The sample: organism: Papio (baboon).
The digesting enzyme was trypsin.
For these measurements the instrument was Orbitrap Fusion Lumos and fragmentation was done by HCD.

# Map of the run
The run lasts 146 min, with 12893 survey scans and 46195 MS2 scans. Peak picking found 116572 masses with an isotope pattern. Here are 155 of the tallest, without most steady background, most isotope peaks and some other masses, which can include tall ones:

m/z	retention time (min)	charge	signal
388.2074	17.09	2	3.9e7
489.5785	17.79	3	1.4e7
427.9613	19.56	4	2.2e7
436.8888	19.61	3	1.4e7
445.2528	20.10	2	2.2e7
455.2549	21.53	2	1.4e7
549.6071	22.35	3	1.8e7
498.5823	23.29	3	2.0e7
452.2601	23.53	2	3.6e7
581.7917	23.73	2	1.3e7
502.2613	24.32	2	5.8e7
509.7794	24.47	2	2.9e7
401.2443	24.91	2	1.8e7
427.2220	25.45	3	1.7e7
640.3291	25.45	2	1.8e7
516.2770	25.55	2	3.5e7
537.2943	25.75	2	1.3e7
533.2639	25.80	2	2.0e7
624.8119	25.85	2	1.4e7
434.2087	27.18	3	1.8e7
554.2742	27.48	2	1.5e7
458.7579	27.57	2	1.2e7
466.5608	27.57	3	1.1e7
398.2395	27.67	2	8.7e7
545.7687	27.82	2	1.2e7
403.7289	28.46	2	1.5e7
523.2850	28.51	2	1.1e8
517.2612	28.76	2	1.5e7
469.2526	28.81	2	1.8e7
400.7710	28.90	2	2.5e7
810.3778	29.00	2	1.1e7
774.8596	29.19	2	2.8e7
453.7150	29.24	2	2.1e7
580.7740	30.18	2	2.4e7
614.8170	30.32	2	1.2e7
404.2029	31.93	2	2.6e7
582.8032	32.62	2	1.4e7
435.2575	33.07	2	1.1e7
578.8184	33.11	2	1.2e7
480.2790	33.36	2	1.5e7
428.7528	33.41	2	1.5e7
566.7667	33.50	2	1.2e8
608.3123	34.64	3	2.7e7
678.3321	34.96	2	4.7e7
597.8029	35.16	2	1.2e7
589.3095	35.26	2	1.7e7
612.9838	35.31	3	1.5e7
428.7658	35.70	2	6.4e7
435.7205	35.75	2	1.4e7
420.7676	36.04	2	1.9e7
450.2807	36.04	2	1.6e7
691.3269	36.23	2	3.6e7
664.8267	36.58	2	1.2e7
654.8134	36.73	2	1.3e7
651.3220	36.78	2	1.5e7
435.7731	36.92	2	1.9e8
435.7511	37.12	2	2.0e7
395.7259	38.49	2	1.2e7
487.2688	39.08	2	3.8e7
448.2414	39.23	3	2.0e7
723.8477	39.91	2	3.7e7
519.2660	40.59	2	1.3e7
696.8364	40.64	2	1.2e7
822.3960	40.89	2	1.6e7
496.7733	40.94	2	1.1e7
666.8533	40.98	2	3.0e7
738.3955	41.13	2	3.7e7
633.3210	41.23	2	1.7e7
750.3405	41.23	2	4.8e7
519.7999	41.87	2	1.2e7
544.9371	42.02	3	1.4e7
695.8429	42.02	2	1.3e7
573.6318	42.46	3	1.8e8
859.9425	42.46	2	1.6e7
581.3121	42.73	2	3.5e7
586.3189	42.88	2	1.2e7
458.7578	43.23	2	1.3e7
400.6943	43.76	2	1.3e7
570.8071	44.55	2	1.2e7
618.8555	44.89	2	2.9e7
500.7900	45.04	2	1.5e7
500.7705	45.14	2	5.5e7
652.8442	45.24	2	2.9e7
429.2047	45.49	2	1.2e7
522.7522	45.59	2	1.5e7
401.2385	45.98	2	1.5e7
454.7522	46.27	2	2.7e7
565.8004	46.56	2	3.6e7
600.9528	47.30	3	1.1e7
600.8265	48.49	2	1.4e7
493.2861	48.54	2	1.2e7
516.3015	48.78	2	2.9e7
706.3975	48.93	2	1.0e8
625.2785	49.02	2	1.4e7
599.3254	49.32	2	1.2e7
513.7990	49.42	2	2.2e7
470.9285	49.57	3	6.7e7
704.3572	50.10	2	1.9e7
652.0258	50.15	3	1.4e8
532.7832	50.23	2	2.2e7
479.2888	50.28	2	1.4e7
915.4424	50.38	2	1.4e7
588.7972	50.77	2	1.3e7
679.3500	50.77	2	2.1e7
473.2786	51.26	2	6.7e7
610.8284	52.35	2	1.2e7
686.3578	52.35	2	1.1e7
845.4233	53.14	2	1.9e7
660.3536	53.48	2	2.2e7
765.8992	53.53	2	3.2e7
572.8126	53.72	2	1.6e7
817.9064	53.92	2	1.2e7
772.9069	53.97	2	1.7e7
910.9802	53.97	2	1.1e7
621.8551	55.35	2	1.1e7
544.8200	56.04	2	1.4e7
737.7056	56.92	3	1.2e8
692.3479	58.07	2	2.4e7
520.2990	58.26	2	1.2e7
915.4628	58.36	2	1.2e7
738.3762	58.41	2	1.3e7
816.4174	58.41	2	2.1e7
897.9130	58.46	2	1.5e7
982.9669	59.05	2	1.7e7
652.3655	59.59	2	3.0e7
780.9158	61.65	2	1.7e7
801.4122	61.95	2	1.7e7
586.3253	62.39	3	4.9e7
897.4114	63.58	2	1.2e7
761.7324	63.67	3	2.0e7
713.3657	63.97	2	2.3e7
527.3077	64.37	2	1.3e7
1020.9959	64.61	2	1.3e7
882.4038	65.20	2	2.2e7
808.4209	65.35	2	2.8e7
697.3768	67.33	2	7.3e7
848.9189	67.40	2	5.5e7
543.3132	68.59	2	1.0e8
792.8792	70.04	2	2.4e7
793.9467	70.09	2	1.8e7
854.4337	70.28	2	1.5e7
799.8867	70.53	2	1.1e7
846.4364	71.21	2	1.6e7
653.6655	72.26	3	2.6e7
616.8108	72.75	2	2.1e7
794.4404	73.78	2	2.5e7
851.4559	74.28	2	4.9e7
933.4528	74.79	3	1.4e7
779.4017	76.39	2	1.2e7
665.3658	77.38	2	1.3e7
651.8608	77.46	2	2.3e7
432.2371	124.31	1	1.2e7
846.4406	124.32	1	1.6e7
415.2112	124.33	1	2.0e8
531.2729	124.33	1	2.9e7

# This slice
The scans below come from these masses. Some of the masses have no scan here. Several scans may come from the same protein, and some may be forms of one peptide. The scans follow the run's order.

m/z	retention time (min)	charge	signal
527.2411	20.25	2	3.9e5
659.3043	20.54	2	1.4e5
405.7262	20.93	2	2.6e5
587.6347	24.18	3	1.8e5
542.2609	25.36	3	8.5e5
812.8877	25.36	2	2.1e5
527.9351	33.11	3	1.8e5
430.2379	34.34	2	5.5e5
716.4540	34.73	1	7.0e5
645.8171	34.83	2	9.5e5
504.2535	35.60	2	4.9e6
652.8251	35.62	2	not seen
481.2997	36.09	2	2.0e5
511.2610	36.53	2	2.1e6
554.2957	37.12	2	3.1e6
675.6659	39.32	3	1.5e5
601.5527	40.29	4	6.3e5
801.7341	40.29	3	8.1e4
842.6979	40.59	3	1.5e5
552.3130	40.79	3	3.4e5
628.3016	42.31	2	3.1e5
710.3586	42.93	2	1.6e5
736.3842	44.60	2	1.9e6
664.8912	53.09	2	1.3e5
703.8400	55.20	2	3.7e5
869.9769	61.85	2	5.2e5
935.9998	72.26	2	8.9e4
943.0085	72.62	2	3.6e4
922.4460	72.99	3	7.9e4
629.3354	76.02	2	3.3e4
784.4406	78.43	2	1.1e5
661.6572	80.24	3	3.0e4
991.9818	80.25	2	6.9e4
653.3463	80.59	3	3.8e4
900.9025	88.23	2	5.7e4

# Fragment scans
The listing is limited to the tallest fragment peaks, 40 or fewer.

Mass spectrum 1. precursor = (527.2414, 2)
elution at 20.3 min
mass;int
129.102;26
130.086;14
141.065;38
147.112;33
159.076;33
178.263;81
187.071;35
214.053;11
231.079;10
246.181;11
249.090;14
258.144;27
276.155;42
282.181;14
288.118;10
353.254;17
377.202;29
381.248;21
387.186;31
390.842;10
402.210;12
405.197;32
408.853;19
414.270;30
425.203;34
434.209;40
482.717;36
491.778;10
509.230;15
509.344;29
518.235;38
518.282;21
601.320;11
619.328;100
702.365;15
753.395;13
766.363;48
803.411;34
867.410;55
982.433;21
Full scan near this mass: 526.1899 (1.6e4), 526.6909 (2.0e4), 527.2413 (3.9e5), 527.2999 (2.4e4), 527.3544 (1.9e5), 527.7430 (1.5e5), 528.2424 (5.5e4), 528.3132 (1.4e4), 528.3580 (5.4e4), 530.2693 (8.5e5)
Peak identities:
y1: 147.112
y2: 276.155
y3: 405.197
y4: 518.282
y5: 619.328
y6: 766.363
y7: 867.410
y7(2+): 434.209
y8: 982.433
b2: 187.071
b3: 288.118
y1-H2O: 129.102
y1-NH3: 130.086
y2-H2O: 258.144
y3-H2O: 387.186
y5-H2O: 601.320
y6-CH4SO: 702.365
y7-CH4SO: 803.411
y7-CH4SO(2+): 402.210
y7-H2O(2+): 425.203
y8-H2O(2+): 482.717
a2: 159.076
parent-H2O(2+): 518.235
int. TM[+15.9949]-H2O: 231.079
int. TM[+15.9949]: 249.090
Proposed sequence: ADTM[+15.9949]TLEEK, 99%
From: Neuronal-specific septin-3 (A0A2I3MWG7, Papio anubis)

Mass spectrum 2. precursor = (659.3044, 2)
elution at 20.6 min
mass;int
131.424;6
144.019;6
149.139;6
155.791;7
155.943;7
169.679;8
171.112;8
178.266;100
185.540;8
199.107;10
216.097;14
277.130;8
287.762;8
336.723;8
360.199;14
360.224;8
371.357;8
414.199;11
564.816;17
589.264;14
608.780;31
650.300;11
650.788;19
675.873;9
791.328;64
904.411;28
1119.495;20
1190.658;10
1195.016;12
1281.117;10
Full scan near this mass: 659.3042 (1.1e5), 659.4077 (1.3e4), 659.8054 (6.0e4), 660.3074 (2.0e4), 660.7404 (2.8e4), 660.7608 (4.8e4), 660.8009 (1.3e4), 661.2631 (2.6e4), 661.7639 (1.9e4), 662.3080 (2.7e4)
Peak identities:
y3: 360.199
y5: 589.264
y7: 791.328
y8: 904.411
y10: 1119.495
y11(2+): 608.780
b2: 199.107
b4: 414.199
a2: 171.112
parent-H2O(2+): 650.300
parent-NH3(2+): 650.788
int. SQ: 216.097
Proposed sequence: TPSQLSDNN[+0.9840]GRQ, 95%
From: VPS26 retromer complex component B (VPS26B, A0A096N4Y0, Papio anubis)

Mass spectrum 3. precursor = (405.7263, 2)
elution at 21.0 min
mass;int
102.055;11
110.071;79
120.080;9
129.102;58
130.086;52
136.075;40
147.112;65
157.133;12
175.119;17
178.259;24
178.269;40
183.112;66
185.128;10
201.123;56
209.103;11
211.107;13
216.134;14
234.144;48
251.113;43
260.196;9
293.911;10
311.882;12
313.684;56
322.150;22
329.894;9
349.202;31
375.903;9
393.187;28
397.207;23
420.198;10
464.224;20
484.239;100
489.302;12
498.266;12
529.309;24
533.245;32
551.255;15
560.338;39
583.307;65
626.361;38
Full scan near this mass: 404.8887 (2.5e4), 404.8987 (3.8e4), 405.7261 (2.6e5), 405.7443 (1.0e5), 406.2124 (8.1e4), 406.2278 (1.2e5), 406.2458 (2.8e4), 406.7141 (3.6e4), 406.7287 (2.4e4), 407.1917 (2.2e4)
Peak identities:
y1: 147.112
y2: 260.196
y5: 489.302
y6: 560.338
y7(2+): 349.202
b2: 251.113
b3: 322.150
b4: 393.187
b5: 464.224
b6: 551.255
y1-H2O: 129.102
y1-NH3: 130.086
y4-NH3(2+): 201.123
b6-H2O: 533.245
int. HA: 209.103
imm H: 110.071
Proposed sequence: [+42.0106]-AHAAASIK, 99%
From: Ankyrin 2 (ANK2, A0A2I3MZ30, Papio anubis)

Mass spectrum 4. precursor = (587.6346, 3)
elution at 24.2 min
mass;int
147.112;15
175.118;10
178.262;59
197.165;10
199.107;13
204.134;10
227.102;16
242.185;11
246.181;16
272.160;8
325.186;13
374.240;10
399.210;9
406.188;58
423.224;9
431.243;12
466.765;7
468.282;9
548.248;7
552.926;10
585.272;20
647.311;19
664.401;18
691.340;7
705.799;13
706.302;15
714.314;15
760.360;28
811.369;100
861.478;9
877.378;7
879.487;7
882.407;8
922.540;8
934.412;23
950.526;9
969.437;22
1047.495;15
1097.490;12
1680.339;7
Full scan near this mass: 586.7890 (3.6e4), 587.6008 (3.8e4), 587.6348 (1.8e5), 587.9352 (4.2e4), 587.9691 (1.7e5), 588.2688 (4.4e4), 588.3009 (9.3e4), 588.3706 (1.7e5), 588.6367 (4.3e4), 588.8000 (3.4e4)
Peak identities:
y1: 175.118
y3: 399.210
y5: 585.272
y6: 714.314
y7: 811.369
y7(2+): 406.188
y8: 882.407
y9: 969.437
y10: 1097.490
y12(2+): 647.311
y14(2+): 760.360
b2: 242.185
b4: 468.282
b6: 664.401
b8: 879.487
b9: 950.526
b8-H2O: 861.478
b8-H2O(2+): 431.243
b9-H2O(2+): 466.765
a9: 922.540
int. PE-CO: 199.107
int. PE: 227.102
int. PVQ: 325.186
int. PEPV: 423.224
Proposed sequence: KIPEPVQSAPEGESHR, 99%
From: Ankyrin 2 (ANK2, A0A2I3MZ30, Papio anubis)

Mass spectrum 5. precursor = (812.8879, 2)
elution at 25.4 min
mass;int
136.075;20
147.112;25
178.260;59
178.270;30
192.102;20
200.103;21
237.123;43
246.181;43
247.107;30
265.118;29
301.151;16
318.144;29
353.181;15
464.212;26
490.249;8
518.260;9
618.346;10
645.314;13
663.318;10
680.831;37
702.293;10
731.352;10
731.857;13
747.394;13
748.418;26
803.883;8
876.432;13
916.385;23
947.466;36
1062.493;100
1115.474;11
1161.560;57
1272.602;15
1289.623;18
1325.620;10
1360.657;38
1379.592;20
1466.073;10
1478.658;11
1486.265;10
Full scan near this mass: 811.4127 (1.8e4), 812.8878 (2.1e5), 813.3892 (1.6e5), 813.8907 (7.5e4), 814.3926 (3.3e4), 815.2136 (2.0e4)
Peak identities:
y1: 147.112
y2: 246.181
y4: 490.249
y5: 618.346
y6: 747.394
y7: 876.432
y8: 947.466
y9: 1062.493
y10: 1161.560
y11: 1289.623
y11(2+): 645.314
y12: 1360.657
y12(2+): 680.831
y13(2+): 731.352
b2: 265.118
b4: 464.212
b12: 1379.592
b13: 1478.658
y11-NH3: 1272.602
b2-H2O: 247.107
b3-H2O: 318.144
a2: 237.123
parent-H2O(2+): 803.883
int. AQ: 200.103
int. TAQ: 301.151
imm Y: 136.075
y13(2+) M+1: 731.857
Proposed sequence: YTAQVDAEEKEDVK, 99%
From: ATP synthase peripheral stalk subunit d, mitochondrial (A0A096NEG4, Papio anubis)

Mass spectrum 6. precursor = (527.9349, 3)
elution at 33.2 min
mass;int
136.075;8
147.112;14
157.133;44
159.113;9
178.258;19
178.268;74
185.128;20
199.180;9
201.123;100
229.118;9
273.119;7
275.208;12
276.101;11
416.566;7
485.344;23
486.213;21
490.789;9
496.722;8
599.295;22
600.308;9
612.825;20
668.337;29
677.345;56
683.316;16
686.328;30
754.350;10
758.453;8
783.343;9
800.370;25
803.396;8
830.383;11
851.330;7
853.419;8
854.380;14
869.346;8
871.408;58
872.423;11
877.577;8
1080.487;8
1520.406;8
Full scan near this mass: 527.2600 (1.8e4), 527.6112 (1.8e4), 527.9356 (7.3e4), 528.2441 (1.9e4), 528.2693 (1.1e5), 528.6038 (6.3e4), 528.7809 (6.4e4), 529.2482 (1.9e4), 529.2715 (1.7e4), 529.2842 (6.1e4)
Peak identities:
y1: 147.112
y2: 275.208
y4: 485.344
y8(2+): 490.789
y10(2+): 612.825
y11(2+): 677.345
b2: 229.118
y11-H2O(2+): 668.337
a2: 201.123
Proposed sequence: DLEEDHAC[+71.0371]IPIKK, 70%
From: Elongation factor 2 (EEF2, A0A0A0MUJ5, Papio anubis), if the peptide is right

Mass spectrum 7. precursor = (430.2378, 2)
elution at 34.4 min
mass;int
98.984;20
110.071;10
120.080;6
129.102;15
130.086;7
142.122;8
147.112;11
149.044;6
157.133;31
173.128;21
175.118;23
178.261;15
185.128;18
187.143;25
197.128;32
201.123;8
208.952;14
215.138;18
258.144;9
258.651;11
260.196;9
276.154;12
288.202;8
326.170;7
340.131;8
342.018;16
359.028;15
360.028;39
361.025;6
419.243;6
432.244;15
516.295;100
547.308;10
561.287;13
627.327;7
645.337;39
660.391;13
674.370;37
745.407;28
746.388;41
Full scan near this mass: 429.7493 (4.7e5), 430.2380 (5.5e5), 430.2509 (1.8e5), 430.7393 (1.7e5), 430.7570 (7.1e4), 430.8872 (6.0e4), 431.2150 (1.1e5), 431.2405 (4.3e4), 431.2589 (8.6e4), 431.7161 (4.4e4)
Peak identities:
y1: 175.118
y2: 288.202
y3: 419.243
y4: 516.295
y4(2+): 258.651
y5: 645.337
y6: 746.388
b2: 215.138
y5-H2O: 627.327
b2-H2O: 197.128
b3-H2O: 326.170
a2: 187.143
Proposed sequence: LTEPMIR, 99%
From: NADH-ubiquinone oxidoreductase 75 kDa subunit, mitochondrial (NDUFS1, A0A2I3LY04, Papio anubis)
Probable co-eluting peptide: LALEGVEK [z=2] - y1 147.112, b2 185.128, y2 276.154, y4 432.244, y5 561.287, y6 674.370, y7 745.407

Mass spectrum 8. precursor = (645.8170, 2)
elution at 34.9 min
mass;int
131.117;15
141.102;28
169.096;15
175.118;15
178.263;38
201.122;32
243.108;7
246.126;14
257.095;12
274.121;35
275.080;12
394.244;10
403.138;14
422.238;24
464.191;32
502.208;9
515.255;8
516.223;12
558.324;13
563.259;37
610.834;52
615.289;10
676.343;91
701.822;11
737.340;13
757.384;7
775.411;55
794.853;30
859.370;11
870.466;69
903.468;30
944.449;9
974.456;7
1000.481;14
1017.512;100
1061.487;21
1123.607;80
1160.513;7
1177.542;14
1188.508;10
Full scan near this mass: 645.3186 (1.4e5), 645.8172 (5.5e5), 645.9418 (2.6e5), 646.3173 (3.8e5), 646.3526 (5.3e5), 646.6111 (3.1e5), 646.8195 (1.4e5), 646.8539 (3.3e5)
Peak identities:
y1: 175.118
y3: 464.191
y4: 563.259
y5: 676.343
y6: 775.411
y7: 903.468
y8: 1017.512
y9: 1177.542
b2: 274.121
b4: 516.223
b5: 615.289
y8-NH3: 1000.481
y9-NH3: 1160.513
a2: 246.126
int. NQ: 243.108
int. C[+57.0215]N: 275.080
int. C[+57.0215]NQ: 403.138
int. C[+57.0215]NQV: 502.208
Proposed sequence: IC[+57.0215]NQVLVC[+57.0215]ER, 99%
From: Succinate--CoA ligase [ADP-forming] subunit beta, mitochondrial (SUCLA2, A0A096NFT2, Papio anubis)

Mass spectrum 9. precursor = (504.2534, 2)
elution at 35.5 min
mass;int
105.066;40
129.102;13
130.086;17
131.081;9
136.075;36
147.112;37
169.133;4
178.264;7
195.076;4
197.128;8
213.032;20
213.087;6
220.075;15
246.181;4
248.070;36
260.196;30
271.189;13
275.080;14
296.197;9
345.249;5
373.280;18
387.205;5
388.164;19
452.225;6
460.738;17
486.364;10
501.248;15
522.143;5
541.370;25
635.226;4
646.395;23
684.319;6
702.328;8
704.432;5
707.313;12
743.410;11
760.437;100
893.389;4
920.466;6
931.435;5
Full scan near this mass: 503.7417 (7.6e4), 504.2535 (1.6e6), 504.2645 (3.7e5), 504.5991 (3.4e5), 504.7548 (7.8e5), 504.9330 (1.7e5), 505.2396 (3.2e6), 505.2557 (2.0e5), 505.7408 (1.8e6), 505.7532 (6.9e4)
Peak identities:
y1: 147.112
y2: 260.196
y3: 373.280
y4: 486.364
y5: 646.395
y6: 760.437
y7: 920.466
y7(2+): 460.738
b2: 248.070
b4: 522.143
b5: 635.226
y1-H2O: 129.102
y1-NH3: 130.086
y6-NH3: 743.410
y7-NH3(2+): 452.225
a2: 220.075
int. C[+57.0215]N: 275.080
int. C[+57.0215]LL: 387.205
int. NC[+57.0215]L: 388.164
int. NC[+57.0215]LL: 501.248
Proposed sequence: SC[+57.0215]NC[+57.0215]LLLK, 99%
From: phosphopyruvate hydratase (A0A096MWA8, Papio anubis)

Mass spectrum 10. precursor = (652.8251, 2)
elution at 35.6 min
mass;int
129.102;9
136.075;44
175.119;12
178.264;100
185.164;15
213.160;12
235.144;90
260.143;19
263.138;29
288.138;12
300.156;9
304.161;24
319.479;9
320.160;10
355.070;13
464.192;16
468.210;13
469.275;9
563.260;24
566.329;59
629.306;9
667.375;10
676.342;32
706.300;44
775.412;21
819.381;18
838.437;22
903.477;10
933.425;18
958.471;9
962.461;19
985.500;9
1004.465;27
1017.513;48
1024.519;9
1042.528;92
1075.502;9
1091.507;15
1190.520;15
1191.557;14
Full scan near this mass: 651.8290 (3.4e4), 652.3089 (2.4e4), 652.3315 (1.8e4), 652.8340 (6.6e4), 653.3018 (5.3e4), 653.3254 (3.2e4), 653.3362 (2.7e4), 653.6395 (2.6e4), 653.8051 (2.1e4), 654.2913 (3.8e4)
Against scan 8, the neutral mass is about 14.02 Da heavier. Recurring here: that scan's y1, y3, y4, y5, y6, y7 and y8. Shifted by that mass: that scan's b2 to 288.138, b5 to 629.306, y9 to 1191.557.
Peak identities:
y1: 175.119
y2: 304.161
y3: 464.192
y4: 563.260
y5: 676.342
y6: 775.412
y7: 903.477
y8: 1017.513
y9: 1191.557
b2: 288.138
b5: 629.306
a2: 260.143
Proposed sequence: IC[+71.0371]NQVLVC[+57.0215]ER, 90%
From: Succinate--CoA ligase [ADP-forming] subunit beta, mitochondrial (SUCLA2, A0A096NFT2, Papio anubis)

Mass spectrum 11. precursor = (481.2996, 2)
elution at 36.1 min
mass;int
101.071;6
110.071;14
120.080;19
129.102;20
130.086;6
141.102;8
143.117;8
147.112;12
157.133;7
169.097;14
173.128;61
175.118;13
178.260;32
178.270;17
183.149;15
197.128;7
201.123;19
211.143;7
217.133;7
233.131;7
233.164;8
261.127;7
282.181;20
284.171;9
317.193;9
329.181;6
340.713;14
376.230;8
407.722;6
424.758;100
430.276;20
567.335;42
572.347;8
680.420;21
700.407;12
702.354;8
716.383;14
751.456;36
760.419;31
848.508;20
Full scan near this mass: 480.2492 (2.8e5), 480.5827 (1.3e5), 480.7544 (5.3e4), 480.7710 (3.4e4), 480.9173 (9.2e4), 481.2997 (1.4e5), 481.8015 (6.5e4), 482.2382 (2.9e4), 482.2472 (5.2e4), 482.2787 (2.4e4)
Peak identities:
y1: 175.118
y3: 317.193
y4: 430.276
y5: 567.335
y5(2+): 284.171
y6: 680.420
y6(2+): 340.713
y7: 751.456
y7(2+): 376.230
y8: 848.508
y8(2+): 424.758
b2: 211.143
b3: 282.181
a2: 183.149
int. PA-CO: 141.102
int. PA: 169.097
imm H: 110.071
Proposed sequence: LPALHIAAR, 99%
From: Ankyrin 2 (ANK2, A0A2I3MZ30, Papio anubis)

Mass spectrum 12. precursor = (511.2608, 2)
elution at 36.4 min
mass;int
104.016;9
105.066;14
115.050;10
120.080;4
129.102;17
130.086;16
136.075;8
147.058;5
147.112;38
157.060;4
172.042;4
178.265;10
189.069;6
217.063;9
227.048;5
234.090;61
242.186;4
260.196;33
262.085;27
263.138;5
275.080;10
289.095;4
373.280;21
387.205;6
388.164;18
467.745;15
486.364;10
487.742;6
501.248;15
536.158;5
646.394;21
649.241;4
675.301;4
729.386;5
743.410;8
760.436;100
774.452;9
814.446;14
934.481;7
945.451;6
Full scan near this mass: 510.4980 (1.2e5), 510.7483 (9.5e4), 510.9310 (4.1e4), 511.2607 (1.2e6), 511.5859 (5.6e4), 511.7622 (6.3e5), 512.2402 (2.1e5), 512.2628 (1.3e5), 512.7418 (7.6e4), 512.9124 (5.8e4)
Against scan 9, this peptide measures about 14.01 Da heavier. The peaks in common include scan 9's y1, y2, y3, y4, y5 and y6. Moved by the same mass, divided by the ion's charge: scan 9's b2 to 262.085, b4 to 536.158, b5 to 649.241, y7 to 934.481, y7(2+) to 467.745.
Peak identities:
y1: 147.112
y2: 260.196
y3: 373.280
y4: 486.364
y5: 646.394
y6: 760.436
y7: 934.481
y7(2+): 467.745
b2: 262.085
b4: 536.158
b5: 649.241
y1-H2O: 129.102
y1-NH3: 130.086
y2-H2O: 242.186
y6-NH3: 743.410
a2: 234.090
int. NC[+57.0215]: 275.080
int. C[+71.0371]N: 289.095
int. C[+57.0215]LL: 387.205
int. NC[+57.0215]L: 388.164
int. NC[+57.0215]LL: 501.248
Proposed sequence: SC[+71.0371]NC[+57.0215]LLLK, 90%
From: phosphopyruvate hydratase (A0A096MWA8, Papio anubis)

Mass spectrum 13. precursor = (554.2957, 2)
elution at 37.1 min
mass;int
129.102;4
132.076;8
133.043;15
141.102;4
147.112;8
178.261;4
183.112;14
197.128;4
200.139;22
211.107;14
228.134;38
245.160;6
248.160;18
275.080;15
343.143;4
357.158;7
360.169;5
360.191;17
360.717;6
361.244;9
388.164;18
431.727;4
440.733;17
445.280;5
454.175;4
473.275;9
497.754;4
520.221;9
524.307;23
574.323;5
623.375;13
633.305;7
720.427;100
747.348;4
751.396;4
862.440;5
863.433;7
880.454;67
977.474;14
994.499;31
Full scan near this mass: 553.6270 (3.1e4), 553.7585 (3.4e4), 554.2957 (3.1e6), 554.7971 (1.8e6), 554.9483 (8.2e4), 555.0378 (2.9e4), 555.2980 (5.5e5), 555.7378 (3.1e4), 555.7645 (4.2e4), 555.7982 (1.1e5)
Peak identities:
y1: 147.112
y2: 248.160
y3: 361.244
y4: 524.307
y5: 623.375
y6: 720.427
y6(2+): 360.717
y7: 880.454
y7(2+): 440.733
y8: 994.499
y8(2+): 497.754
b2: 228.134
b3: 388.164
b6: 747.348
y1-H2O: 129.102
y7-H2O: 862.440
y7-NH3: 863.433
y7-H2O(2+): 431.727
y8-NH3: 977.474
b2-NH3: 211.107
a2: 200.139
a3: 360.169
int. PV: 197.128
int. NC[+57.0215]: 275.080
int. C[+57.0215]PV: 357.158
int. PVY: 360.191
int. PVYI: 473.275
int. C[+57.0215]PVY: 520.221
int. PVYIT: 574.323
imm C(cam): 133.043
Proposed sequence: INC[+57.0215]PVYITK, 99%
From: Dihydropyrimidinase-related protein 1 (CRMP1, A0A2I3MUP5, Papio anubis)

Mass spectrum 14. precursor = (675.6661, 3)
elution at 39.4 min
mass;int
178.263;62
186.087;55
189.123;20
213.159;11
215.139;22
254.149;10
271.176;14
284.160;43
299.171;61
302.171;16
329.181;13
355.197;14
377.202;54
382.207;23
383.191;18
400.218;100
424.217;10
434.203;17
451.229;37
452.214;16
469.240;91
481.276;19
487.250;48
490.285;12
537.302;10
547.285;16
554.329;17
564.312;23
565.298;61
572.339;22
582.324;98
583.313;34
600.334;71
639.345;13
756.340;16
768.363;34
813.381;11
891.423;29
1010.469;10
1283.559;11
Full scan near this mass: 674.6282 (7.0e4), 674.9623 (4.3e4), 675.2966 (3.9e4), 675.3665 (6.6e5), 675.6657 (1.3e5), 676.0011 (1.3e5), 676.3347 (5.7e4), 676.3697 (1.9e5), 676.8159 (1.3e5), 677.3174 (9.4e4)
Peak identities:
y6: 768.363
y8: 1010.469
y11: 1283.559
y13(2+): 756.340
b3: 302.171
b3-H2O: 284.160
Proposed sequence: TSLVIVESADNQPETHER, 90%
From: Ankyrin 2 (ANK2, A0A2I3MZ30, Papio anubis)

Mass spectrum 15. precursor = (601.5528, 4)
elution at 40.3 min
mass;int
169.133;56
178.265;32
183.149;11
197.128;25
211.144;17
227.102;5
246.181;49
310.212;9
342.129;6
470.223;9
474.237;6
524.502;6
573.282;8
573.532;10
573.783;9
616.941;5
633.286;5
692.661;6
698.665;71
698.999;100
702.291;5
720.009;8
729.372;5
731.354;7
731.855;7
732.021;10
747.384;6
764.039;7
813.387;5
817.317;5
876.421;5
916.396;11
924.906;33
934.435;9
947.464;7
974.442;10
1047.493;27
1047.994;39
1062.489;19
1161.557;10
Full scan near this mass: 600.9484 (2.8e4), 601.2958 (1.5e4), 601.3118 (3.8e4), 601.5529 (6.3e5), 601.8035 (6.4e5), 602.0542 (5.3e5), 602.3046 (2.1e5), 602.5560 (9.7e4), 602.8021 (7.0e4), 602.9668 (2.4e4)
Against scan 5, the neutral mass is about 778.42 Da heavier. The peaks in common include scan 5's y2, y6, y7, y8, y9, y10 and y13(2+).
Peak identities:
y2: 246.181
y6: 747.384
y7: 876.421
y8: 947.464
y8(2+): 474.237
y9: 1062.489
y10: 1161.557
y13(2+): 731.354
y18(2+): 1047.493
y18(3+): 698.665
y20(3+): 764.039
y20(4+): 573.282
b2: 211.144
b3: 310.212
b19(3+): 720.009
y6-H2O: 729.372
a2: 183.149
int. PV-CO: 169.133
int. PV: 197.128
int. PE: 227.102
int. PED: 342.129
int. PEDK: 470.223
int. PEDKY: 633.286
y20(4+) M+1: 573.532
y20(4+) M+2: 573.783
y18(3+) M+1: 698.999
y13(2+) M+1: 731.855
y18(2+) M+1: 1047.994
Proposed sequence: IPVPEDKYTAQVDAEEKEDVK, 99%
From: ATP synthase peripheral stalk subunit d, mitochondrial (A0A096NEG4, Papio anubis)

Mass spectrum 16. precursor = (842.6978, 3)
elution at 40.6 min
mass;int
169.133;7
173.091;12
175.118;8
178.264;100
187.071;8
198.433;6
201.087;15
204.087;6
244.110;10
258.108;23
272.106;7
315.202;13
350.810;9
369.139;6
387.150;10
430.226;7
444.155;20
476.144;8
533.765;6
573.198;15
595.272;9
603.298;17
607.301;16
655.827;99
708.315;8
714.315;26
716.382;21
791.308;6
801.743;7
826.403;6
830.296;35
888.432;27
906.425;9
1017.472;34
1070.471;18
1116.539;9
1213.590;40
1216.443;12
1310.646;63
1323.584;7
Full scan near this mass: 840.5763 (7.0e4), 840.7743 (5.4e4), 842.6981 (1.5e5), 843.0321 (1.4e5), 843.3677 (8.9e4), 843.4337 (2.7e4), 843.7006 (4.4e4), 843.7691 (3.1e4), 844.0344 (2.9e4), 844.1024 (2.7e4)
Peak identities:
y1: 175.118
y4: 603.298
y5: 716.382
y7: 888.432
y8: 1017.472
y9: 1116.539
y10: 1213.590
y10(2+): 607.301
y11: 1310.646
y11(2+): 655.827
y19(2+): 1070.471
b2: 201.087
b3: 258.108
b4: 387.150
b8: 830.296
b12: 1216.443
b4-H2O: 369.139
a2: 173.091
int. EG: 187.071
int. PC[+71.0371]-CO: 244.110
int. PC[+71.0371]: 272.106
int. PC[+71.0371]GD: 444.155
int. C[+71.0371]GDE: 476.144
int. PC[+71.0371]GDE: 573.198
int. PPVEGD: 595.272
Proposed sequence: AEGEPC[+71.0371]GDEGAEPPVEGDIHYQR, 70%
From: Vesicular inhibitory amino acid transporter (SLC32A1, A0A8I5N7P4, Papio anubis), if the peptide is right

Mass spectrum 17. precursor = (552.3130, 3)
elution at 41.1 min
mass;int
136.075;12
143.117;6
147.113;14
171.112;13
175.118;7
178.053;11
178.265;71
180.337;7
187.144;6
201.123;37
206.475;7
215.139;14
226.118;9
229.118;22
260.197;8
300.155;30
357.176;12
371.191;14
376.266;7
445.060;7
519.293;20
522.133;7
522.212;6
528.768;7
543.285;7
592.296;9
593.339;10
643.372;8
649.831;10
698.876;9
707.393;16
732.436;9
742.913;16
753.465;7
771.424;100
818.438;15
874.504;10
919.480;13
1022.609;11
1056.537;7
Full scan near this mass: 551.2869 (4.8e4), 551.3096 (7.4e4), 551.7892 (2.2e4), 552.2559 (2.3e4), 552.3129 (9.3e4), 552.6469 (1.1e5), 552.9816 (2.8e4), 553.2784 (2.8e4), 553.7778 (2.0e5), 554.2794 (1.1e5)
Peak identities:
y1: 147.113
y2: 260.197
y8: 1022.609
y9(2+): 593.339
y11(2+): 707.393
y12(2+): 742.913
y13(2+): 771.424
b2: 171.112
b4: 371.191
y11-NH3(2+): 698.876
a2: 143.117
int. AEV: 300.155
int. GAEV: 357.176
imm Y: 136.075
Proposed sequence: IGAEVYH[+57.0215]NLKNVIK, 40%; else IGAEVYHNLK[+57.0215]NVIK, 30%
From: phosphopyruvate hydratase (A0A096MWA8, Papio anubis), if the peptide is right

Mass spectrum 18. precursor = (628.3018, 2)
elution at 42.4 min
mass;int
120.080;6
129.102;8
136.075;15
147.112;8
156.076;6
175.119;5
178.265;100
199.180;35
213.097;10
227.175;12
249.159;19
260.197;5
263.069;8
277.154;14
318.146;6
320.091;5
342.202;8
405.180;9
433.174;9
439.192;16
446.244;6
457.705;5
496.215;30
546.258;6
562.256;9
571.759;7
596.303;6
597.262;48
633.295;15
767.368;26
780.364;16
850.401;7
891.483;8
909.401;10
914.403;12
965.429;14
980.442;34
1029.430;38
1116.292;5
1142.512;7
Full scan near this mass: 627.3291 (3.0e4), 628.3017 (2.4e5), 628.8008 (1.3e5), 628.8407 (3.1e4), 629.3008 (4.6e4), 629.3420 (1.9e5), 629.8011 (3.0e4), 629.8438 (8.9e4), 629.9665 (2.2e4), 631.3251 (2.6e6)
Peak identities:
y1: 156.076
y2: 213.097
y4: 439.192
y5: 496.215
y6: 597.262
y8: 767.368
y9: 914.403
y9(2+): 457.705
y10: 1029.430
y11: 1142.512
y11(2+): 571.759
b2: 227.175
b3: 342.202
b5: 546.258
y9-CH4SO: 850.401
y10-CH4SO: 965.429
a2: 199.180
parent-CH4SO(2+): 596.303
int. DM[+15.9949]: 263.069
int. M[+15.9949]GI: 318.146
int. DM[+15.9949]G: 320.091
int. LDM[+15.9949]G: 433.174
Proposed sequence: ILDM[+15.9949]GITGPEGH, 99%
From: Dihydropyrimidinase-related protein 1 (CRMP1, A0A2I3MUP5, Papio anubis)

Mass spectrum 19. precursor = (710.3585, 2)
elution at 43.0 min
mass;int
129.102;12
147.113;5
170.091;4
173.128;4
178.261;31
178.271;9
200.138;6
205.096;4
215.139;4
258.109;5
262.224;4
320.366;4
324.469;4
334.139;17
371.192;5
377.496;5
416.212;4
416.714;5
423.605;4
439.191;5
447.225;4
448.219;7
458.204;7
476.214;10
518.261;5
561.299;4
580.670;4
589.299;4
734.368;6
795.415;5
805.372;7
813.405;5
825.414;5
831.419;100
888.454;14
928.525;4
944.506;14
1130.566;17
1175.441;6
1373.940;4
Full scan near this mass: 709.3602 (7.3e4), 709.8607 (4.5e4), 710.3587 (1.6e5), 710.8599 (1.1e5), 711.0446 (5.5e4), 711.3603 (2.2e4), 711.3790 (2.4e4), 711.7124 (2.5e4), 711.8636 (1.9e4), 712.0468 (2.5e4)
Peak identities:
y1: 147.113
y8: 734.368
y9: 831.419
y9(2+): 416.212
y10: 944.506
y12: 1130.566
b5: 476.214
b6: 589.299
y1-H2O: 129.102
y9-H2O: 813.405
b5-H2O: 458.204
a5: 448.219
a6: 561.299
int. FG: 205.096
int. FGE: 334.139
int. FGEL: 447.225
Proposed sequence: AAFGELPSGGGTVEK, 90%
From: Aldose 1-epimerase (GALM, A0A096MYS2, Papio anubis)

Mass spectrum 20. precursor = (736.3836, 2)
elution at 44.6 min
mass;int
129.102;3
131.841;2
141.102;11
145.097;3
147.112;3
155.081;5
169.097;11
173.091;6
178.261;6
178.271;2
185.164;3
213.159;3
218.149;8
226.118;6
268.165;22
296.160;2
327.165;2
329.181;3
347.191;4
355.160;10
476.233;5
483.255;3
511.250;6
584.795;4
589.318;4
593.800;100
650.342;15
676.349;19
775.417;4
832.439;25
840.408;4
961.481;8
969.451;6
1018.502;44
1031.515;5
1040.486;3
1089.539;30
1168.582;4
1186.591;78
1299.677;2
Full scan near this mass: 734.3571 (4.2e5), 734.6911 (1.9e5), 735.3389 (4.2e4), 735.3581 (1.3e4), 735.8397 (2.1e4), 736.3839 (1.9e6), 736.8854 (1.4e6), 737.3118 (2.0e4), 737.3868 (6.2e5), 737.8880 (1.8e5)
Peak identities:
y1: 147.112
y2: 218.149
y3: 347.191
y4: 476.233
y5: 589.318
y6: 676.349
y7: 775.417
y8: 832.439
y9: 961.481
y10: 1018.502
y11: 1089.539
y12: 1186.591
y12(2+): 593.800
y13: 1299.677
y13(2+): 650.342
b2: 173.091
y1-H2O: 129.102
y3-H2O: 329.181
y12-H2O: 1168.582
y12-H2O(2+): 584.795
b2-H2O: 155.081
b3-H2O: 268.165
a2: 145.097
int. PA-CO: 141.102
int. PA: 169.097
int. PAG: 226.118
int. PAGE: 355.160
int. PAGEGV: 511.250
Proposed sequence: ATLPAGEGVSLEEAK, 99%
From: Amphiphysin (AMPH, A0A8I5NPU8, Papio anubis)

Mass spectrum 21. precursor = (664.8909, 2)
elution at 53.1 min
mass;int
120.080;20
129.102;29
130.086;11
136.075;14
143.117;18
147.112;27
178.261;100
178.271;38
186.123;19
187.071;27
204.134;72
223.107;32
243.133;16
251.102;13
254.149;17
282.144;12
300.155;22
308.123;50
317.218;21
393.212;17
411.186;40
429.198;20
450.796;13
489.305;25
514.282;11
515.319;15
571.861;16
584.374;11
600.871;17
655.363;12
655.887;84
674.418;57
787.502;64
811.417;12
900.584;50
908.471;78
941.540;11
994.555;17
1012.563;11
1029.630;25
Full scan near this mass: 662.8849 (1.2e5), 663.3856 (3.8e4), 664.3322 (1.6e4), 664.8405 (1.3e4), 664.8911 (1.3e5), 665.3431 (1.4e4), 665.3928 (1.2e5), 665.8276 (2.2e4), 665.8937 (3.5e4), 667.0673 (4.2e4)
Peak identities:
y1: 147.112
y2: 204.134
y3: 317.218
y5: 489.305
y6: 674.418
y7: 787.502
y8: 900.584
y8(2+): 450.796
y9: 1029.630
y9(2+): 515.319
y10(2+): 571.861
b2: 187.071
b3: 300.155
b4: 429.198
b6: 655.363
b8: 941.540
b9: 1012.563
y1-H2O: 129.102
y1-NH3: 130.086
y2-H2O: 186.123
b3-H2O: 282.144
b4-H2O: 411.186
b9-H2O: 994.555
parent-H2O(2+): 655.887
int. LE: 243.133
Proposed sequence: EGLELLK[+57.0215]TAIGK, 90%
From: phosphopyruvate hydratase (A0A096MWA8, Papio anubis)

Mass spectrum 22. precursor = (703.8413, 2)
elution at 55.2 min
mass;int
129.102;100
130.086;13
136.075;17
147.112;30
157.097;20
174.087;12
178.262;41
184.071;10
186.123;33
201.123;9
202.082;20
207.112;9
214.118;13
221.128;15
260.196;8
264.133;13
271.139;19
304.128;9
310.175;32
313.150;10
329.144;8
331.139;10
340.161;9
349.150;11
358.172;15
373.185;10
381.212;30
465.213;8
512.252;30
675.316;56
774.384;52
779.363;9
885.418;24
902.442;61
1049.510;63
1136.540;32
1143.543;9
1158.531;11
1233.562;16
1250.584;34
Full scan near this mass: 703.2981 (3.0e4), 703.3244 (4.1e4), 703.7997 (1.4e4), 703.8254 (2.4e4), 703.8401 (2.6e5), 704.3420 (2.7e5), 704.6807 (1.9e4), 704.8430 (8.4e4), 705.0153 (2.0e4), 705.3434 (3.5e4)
Peak identities:
y1: 147.112
y2: 310.175
y3: 381.212
y4: 512.252
y5: 675.316
y6: 774.384
y7: 902.442
y8: 1049.510
y9: 1136.540
y10: 1250.584
b2: 157.097
b3: 271.139
b4: 358.172
y1-NH3: 130.086
y7-NH3: 885.418
y10-NH3: 1233.562
b4-H2O: 340.161
a2: 129.102
int. NS-CO: 174.087
int. NS-H2O: 184.071
int. VN-CO: 186.123
int. NS: 202.082
int. VN: 214.118
int. NSF-H2O: 331.139
int. NSF: 349.150
int. VYMA: 465.213
imm Y: 136.075
Proposed sequence: GVNSFQVYMAYK, 99%
From: Dihydropyrimidinase-related protein 1 (CRMP1, A0A2I3MUP5, Papio anubis)

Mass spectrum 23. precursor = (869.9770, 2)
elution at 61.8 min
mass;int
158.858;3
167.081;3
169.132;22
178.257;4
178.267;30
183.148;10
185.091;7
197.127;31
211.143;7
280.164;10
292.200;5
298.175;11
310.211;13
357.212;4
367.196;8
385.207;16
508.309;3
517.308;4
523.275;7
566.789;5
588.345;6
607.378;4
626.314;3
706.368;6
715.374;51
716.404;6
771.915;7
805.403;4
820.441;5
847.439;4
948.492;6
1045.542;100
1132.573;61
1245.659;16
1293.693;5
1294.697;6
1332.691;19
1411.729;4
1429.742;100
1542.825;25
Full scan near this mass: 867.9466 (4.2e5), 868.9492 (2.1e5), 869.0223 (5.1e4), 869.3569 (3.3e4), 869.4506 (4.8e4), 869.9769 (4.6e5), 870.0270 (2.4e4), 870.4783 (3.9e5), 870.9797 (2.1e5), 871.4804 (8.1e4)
Peak identities:
y5: 517.308
y6: 588.345
y7: 716.404
y8: 847.439
y9: 948.492
y10: 1045.542
y10(2+): 523.275
y11: 1132.573
y11(2+): 566.789
y12: 1245.659
y13: 1332.691
y14: 1429.742
y14(2+): 715.374
y15: 1542.825
y15(2+): 771.915
y16(2+): 820.441
b2: 197.127
b3: 310.211
b6: 607.378
y14-H2O: 1411.729
y14-H2O(2+): 706.368
b3-H2O: 292.200
a2: 169.132
int. PS-H2O: 167.081
int. PL-CO: 183.148
int. PS: 185.091
int. PL: 211.143
int. LPS-H2O: 280.164
int. LPS: 298.175
int. PSLS: 385.207
int. PLPSL: 508.309
Proposed sequence: VPLPSLSPTMQAGTIAR, 99%
From: Acetyltransferase component of pyruvate dehydrogenase complex (DLAT, A0A096N7S5, Papio anubis)

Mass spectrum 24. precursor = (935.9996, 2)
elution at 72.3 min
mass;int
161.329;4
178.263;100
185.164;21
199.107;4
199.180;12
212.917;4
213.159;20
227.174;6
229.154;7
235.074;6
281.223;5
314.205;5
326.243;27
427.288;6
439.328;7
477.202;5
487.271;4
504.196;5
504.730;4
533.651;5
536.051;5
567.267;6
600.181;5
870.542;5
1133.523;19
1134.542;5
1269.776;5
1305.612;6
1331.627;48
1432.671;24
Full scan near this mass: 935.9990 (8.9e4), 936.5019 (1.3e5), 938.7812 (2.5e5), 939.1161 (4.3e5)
Peak identities:
y9: 1133.523
y9(2+): 567.267
y11: 1331.627
y12: 1432.671
b2: 213.159
b3: 326.243
b4: 439.328
a2: 185.164
int. TP: 199.107
int. IL-CO: 199.180
int. IL: 227.174
Proposed sequence: VILITPTPLC[+57.0215]ETAWEK, 90%
From: Isoamyl acetate-hydrolyzing esterase 1 homolog (IAH1, A0A096NIV5, Papio anubis)

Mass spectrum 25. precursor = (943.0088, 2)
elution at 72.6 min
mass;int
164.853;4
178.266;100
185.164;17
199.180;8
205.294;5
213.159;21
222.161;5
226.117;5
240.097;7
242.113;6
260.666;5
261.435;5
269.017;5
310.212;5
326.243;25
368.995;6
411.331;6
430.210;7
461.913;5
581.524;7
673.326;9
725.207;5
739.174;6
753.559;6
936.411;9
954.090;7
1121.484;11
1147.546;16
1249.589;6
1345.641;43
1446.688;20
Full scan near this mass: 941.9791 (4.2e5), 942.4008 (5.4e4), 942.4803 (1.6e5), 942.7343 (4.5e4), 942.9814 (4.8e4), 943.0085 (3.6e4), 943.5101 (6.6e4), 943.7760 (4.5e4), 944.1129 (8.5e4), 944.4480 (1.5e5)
Peak identities:
y9: 1147.546
y11: 1345.641
y11(2+): 673.326
y12: 1446.688
b2: 213.159
b3: 326.243
a2: 185.164
Proposed sequence: VILITPTPLC[+57.0215]E[+14.0157]TAWEK, 20%; else VILITPTPLC[+57.0215]ETAWE[+14.0157]K, 20%
From: Isoamyl acetate-hydrolyzing esterase 1 homolog (IAH1, A0A096NIV5, Papio anubis), if the peptide is right

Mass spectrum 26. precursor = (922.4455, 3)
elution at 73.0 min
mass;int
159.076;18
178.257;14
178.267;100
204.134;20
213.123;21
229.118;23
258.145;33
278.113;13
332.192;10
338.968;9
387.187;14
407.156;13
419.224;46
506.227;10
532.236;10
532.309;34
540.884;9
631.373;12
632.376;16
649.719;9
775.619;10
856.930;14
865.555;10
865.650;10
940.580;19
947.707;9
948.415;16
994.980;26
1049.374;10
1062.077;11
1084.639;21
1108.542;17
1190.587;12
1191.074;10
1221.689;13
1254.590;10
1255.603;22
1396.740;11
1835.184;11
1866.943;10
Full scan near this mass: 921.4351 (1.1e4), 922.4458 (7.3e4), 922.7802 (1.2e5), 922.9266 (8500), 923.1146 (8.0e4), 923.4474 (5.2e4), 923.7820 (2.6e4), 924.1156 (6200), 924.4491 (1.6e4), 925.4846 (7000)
Peak identities:
y2: 204.134
y3: 332.192
y4: 419.224
y5: 532.309
y6: 631.373
y9: 940.580
y11: 1084.639
y12: 1221.689
y16(2+): 856.930
y18(2+): 994.980
y20(2+): 1108.542
y22(2+): 1254.590
b2: 159.076
b3: 258.145
b4: 387.187
b5-H2O: 532.236
int. VE: 229.118
int. YN: 278.113
int. EYN: 407.156
int. VEYN: 506.227
Proposed sequence: SAVEYNIFEGME[+14.0157]C[+57.0215]HGSPLVVISQGK, 75%; else SAVEYNIFE[+14.0157]GMEC[+57.0215]HGSPLVVISQGK, 10%
From: Dihydropyrimidinase-related protein 1 (CRMP1, A0A2I3MUP5, Papio anubis)

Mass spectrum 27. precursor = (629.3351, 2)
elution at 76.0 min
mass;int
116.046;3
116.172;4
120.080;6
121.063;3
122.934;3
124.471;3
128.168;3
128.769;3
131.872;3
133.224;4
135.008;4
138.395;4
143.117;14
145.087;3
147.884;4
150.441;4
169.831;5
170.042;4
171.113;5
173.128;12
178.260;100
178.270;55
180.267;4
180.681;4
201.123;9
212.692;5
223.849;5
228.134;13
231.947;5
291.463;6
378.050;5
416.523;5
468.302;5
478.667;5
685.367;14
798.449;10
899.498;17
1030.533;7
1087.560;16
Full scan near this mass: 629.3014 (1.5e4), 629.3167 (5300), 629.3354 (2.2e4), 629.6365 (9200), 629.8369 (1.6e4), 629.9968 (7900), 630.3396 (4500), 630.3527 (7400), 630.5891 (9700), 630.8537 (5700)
Peak identities:
y8: 1030.533
y9: 1087.560
b2: 171.113
b3: 228.134
a2: 143.117
imm F: 120.080
Proposed sequence: AVGHLIPFM[+15.9949]EK, 60%
From: Methionine synthase (MTR, A0A8I5N5V8, Papio anubis), if the peptide is right

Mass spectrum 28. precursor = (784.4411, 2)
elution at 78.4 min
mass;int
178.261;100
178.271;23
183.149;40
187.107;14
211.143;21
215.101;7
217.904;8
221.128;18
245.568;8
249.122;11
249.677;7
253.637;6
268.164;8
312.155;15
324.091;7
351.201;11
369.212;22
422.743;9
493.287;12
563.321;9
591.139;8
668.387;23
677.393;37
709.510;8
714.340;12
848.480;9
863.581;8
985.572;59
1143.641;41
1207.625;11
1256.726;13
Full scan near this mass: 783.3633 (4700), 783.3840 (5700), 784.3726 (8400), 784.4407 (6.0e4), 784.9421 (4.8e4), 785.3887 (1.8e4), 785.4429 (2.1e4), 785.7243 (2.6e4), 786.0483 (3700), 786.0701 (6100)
Peak identities:
y8: 985.572
y8(2+): 493.287
y10: 1143.641
y11: 1256.726
y12(2+): 677.393
b2: 215.101
b3: 312.155
y10-H2O(2+): 563.321
y12-H2O(2+): 668.387
a2: 187.107
int. PLG: 268.164
int. PLGT: 369.212
Proposed sequence: DVPLGTPLC[+57.0215]IIVE[+14.0157]K, 35%
From: Acetyltransferase component of pyruvate dehydrogenase complex (DLAT, A0A096N7S5, Papio anubis), if the peptide is right

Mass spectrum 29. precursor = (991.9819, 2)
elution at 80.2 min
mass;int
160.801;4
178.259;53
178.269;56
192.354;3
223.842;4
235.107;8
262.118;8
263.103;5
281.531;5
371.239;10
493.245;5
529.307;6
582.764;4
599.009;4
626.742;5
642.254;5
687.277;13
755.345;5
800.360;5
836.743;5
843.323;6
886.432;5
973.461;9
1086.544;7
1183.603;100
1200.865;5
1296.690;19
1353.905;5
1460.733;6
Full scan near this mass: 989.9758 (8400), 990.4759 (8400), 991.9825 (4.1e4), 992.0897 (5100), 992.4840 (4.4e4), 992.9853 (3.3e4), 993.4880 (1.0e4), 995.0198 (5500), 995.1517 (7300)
Peak identities:
y3: 371.239
y5: 529.307
y8: 886.432
y9: 973.461
y10: 1086.544
y11: 1183.603
y12: 1296.690
b2: 263.103
b5: 687.277
b6: 800.360
a2: 235.107
int. FN: 262.118
Proposed sequence: DFFNYLPLSNQDSAPVR, 99%
From: Propionyl-CoA carboxylase beta chain, mitochondrial (PCCB, A0A096MWL0, Papio anubis)

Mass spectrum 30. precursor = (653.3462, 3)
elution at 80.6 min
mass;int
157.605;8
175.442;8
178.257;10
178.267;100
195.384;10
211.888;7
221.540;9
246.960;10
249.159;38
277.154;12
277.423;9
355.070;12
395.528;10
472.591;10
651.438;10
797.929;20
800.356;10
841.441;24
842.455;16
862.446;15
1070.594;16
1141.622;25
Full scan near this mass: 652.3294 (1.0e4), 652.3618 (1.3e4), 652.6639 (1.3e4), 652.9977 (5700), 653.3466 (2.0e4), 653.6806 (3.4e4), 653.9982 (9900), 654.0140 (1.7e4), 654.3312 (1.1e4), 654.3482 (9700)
Peak identities:
y8: 1070.594
y9: 1141.622
y13(2+): 797.929
y14(2+): 841.441
b2: 277.154
a2: 249.159
Proposed sequence: YISPDQLADLYK[+57.0215]SFIK, 30%
From: phosphopyruvate hydratase (A0A096MWA8, Papio anubis), if the peptide is right

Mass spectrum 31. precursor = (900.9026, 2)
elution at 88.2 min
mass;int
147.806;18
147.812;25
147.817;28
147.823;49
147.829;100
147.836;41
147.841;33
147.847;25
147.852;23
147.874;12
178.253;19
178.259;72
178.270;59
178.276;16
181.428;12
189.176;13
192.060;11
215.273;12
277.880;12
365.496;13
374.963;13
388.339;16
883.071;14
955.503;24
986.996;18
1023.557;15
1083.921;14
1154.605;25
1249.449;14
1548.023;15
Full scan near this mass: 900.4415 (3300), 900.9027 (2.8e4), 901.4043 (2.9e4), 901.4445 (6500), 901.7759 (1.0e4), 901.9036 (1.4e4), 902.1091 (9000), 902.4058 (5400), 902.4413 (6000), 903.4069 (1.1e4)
Peak identities:
y7: 955.503
y9: 1154.605
Proposed sequence: DC[+57.0215]GNEAAQWFTNFLK, 60%
From: Mitochondrial amidoxime reducing component 2 (MTARC2, A0A096MMN6, Papio anubis), if the peptide is right

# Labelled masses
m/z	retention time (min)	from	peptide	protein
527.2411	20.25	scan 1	ADTM[+15.9949]TLEEK	Neuronal-specific septin-3 (A0A2I3MWG7)
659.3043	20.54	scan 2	TPSQLSDNN[+0.9840]GRQ	VPS26B
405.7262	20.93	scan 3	[+42.0106]-AHAAASIK	ANK2
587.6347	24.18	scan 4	KIPEPVQSAPEGESHR	ANK2
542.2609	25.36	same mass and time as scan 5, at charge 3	YTAQVDAEEKEDVK	ATP synthase peripheral stalk subunit d, mitochondrial (A0A096NEG4)
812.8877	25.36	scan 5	YTAQVDAEEKEDVK	ATP synthase peripheral stalk subunit d, mitochondrial (A0A096NEG4)
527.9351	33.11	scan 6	DLEEDHAC[+71.0371]IPIKK (uncertain)	EEF2, if the peptide is right
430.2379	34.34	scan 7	LTEPMIR	NDUFS1
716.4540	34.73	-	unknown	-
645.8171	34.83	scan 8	IC[+57.0215]NQVLVC[+57.0215]ER	SUCLA2
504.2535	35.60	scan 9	SC[+57.0215]NC[+57.0215]LLLK	phosphopyruvate hydratase (A0A096MWA8)
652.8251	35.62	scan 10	IC[+71.0371]NQVLVC[+57.0215]ER	SUCLA2
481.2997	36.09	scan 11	LPALHIAAR	ANK2
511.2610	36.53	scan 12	SC[+71.0371]NC[+57.0215]LLLK	phosphopyruvate hydratase (A0A096MWA8)
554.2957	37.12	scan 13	INC[+57.0215]PVYITK	CRMP1
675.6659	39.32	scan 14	TSLVIVESADNQPETHER	ANK2
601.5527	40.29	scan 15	IPVPEDKYTAQVDAEEKEDVK	ATP synthase peripheral stalk subunit d, mitochondrial (A0A096NEG4)
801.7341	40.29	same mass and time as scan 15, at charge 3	IPVPEDKYTAQVDAEEKEDVK	ATP synthase peripheral stalk subunit d, mitochondrial (A0A096NEG4)
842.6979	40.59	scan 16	AEGEPC[+71.0371]GDEGAEPPVEGDIHYQR (uncertain)	SLC32A1, if the peptide is right
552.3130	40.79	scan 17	IGAEVYH[+57.0215]NLKNVIK (only a guess)	phosphopyruvate hydratase (A0A096MWA8), if the peptide is right
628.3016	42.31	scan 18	ILDM[+15.9949]GITGPEGH	CRMP1
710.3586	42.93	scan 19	AAFGELPSGGGTVEK	GALM
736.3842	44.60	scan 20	ATLPAGEGVSLEEAK	AMPH
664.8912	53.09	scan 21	EGLELLK[+57.0215]TAIGK	phosphopyruvate hydratase (A0A096MWA8)
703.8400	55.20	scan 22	GVNSFQVYMAYK	CRMP1
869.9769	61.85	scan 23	VPLPSLSPTMQAGTIAR	DLAT
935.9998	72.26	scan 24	VILITPTPLC[+57.0215]ETAWEK	IAH1
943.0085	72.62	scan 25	VILITPTPLC[+57.0215]E[+14.0157]TAWEK (only a guess)	IAH1, if the peptide is right
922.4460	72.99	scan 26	SAVEYNIFEGME[+14.0157]C[+57.0215]HGSPLVVISQGK (site uncertain)	CRMP1
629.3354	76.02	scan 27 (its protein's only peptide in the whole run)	AVGHLIPFM[+15.9949]EK (uncertain)	MTR, if the peptide is right (rests on one peptide)
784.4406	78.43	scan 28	DVPLGTPLC[+57.0215]IIVE[+14.0157]K (only a guess)	DLAT, if the peptide is right
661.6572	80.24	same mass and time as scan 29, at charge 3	DFFNYLPLSNQDSAPVR	PCCB
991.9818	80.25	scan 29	DFFNYLPLSNQDSAPVR	PCCB
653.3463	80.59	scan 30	YISPDQLADLYK[+57.0215]SFIK (only a guess)	phosphopyruvate hydratase (A0A096MWA8), if the peptide is right
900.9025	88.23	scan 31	DC[+57.0215]GNEAAQWFTNFLK (uncertain)	MTARC2, if the peptide is right

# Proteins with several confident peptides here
- Scans 3, 4, 11 and 14: 4 peptides of Ankyrin 2 (ANK2, A0A2I3MZ30, Papio anubis). These scans cover residues 2-9, 208-216, 2099-2114 and 3852-3869 of its 4144 residues.
- Scans 5 and 15: 2 peptides of ATP synthase peripheral stalk subunit d, mitochondrial (A0A096NEG4, Papio anubis). These scans cover residues 79-99 of its 161 residues.
- Scans 9, 12 and 21: 2 peptides of phosphopyruvate hydratase (A0A096MWA8, Papio anubis). These scans cover residues 222-233 and 336-343 of its 434 residues. Scans 17 and 30 may belong here too.
- Scans 13, 18, 22 and 26: 4 peptides of Dihydropyrimidinase-related protein 1 (CRMP1, A0A2I3MUP5, Papio anubis). These scans cover residues 274-285, 326-337, 360-368 and 541-565 of its 686 residues.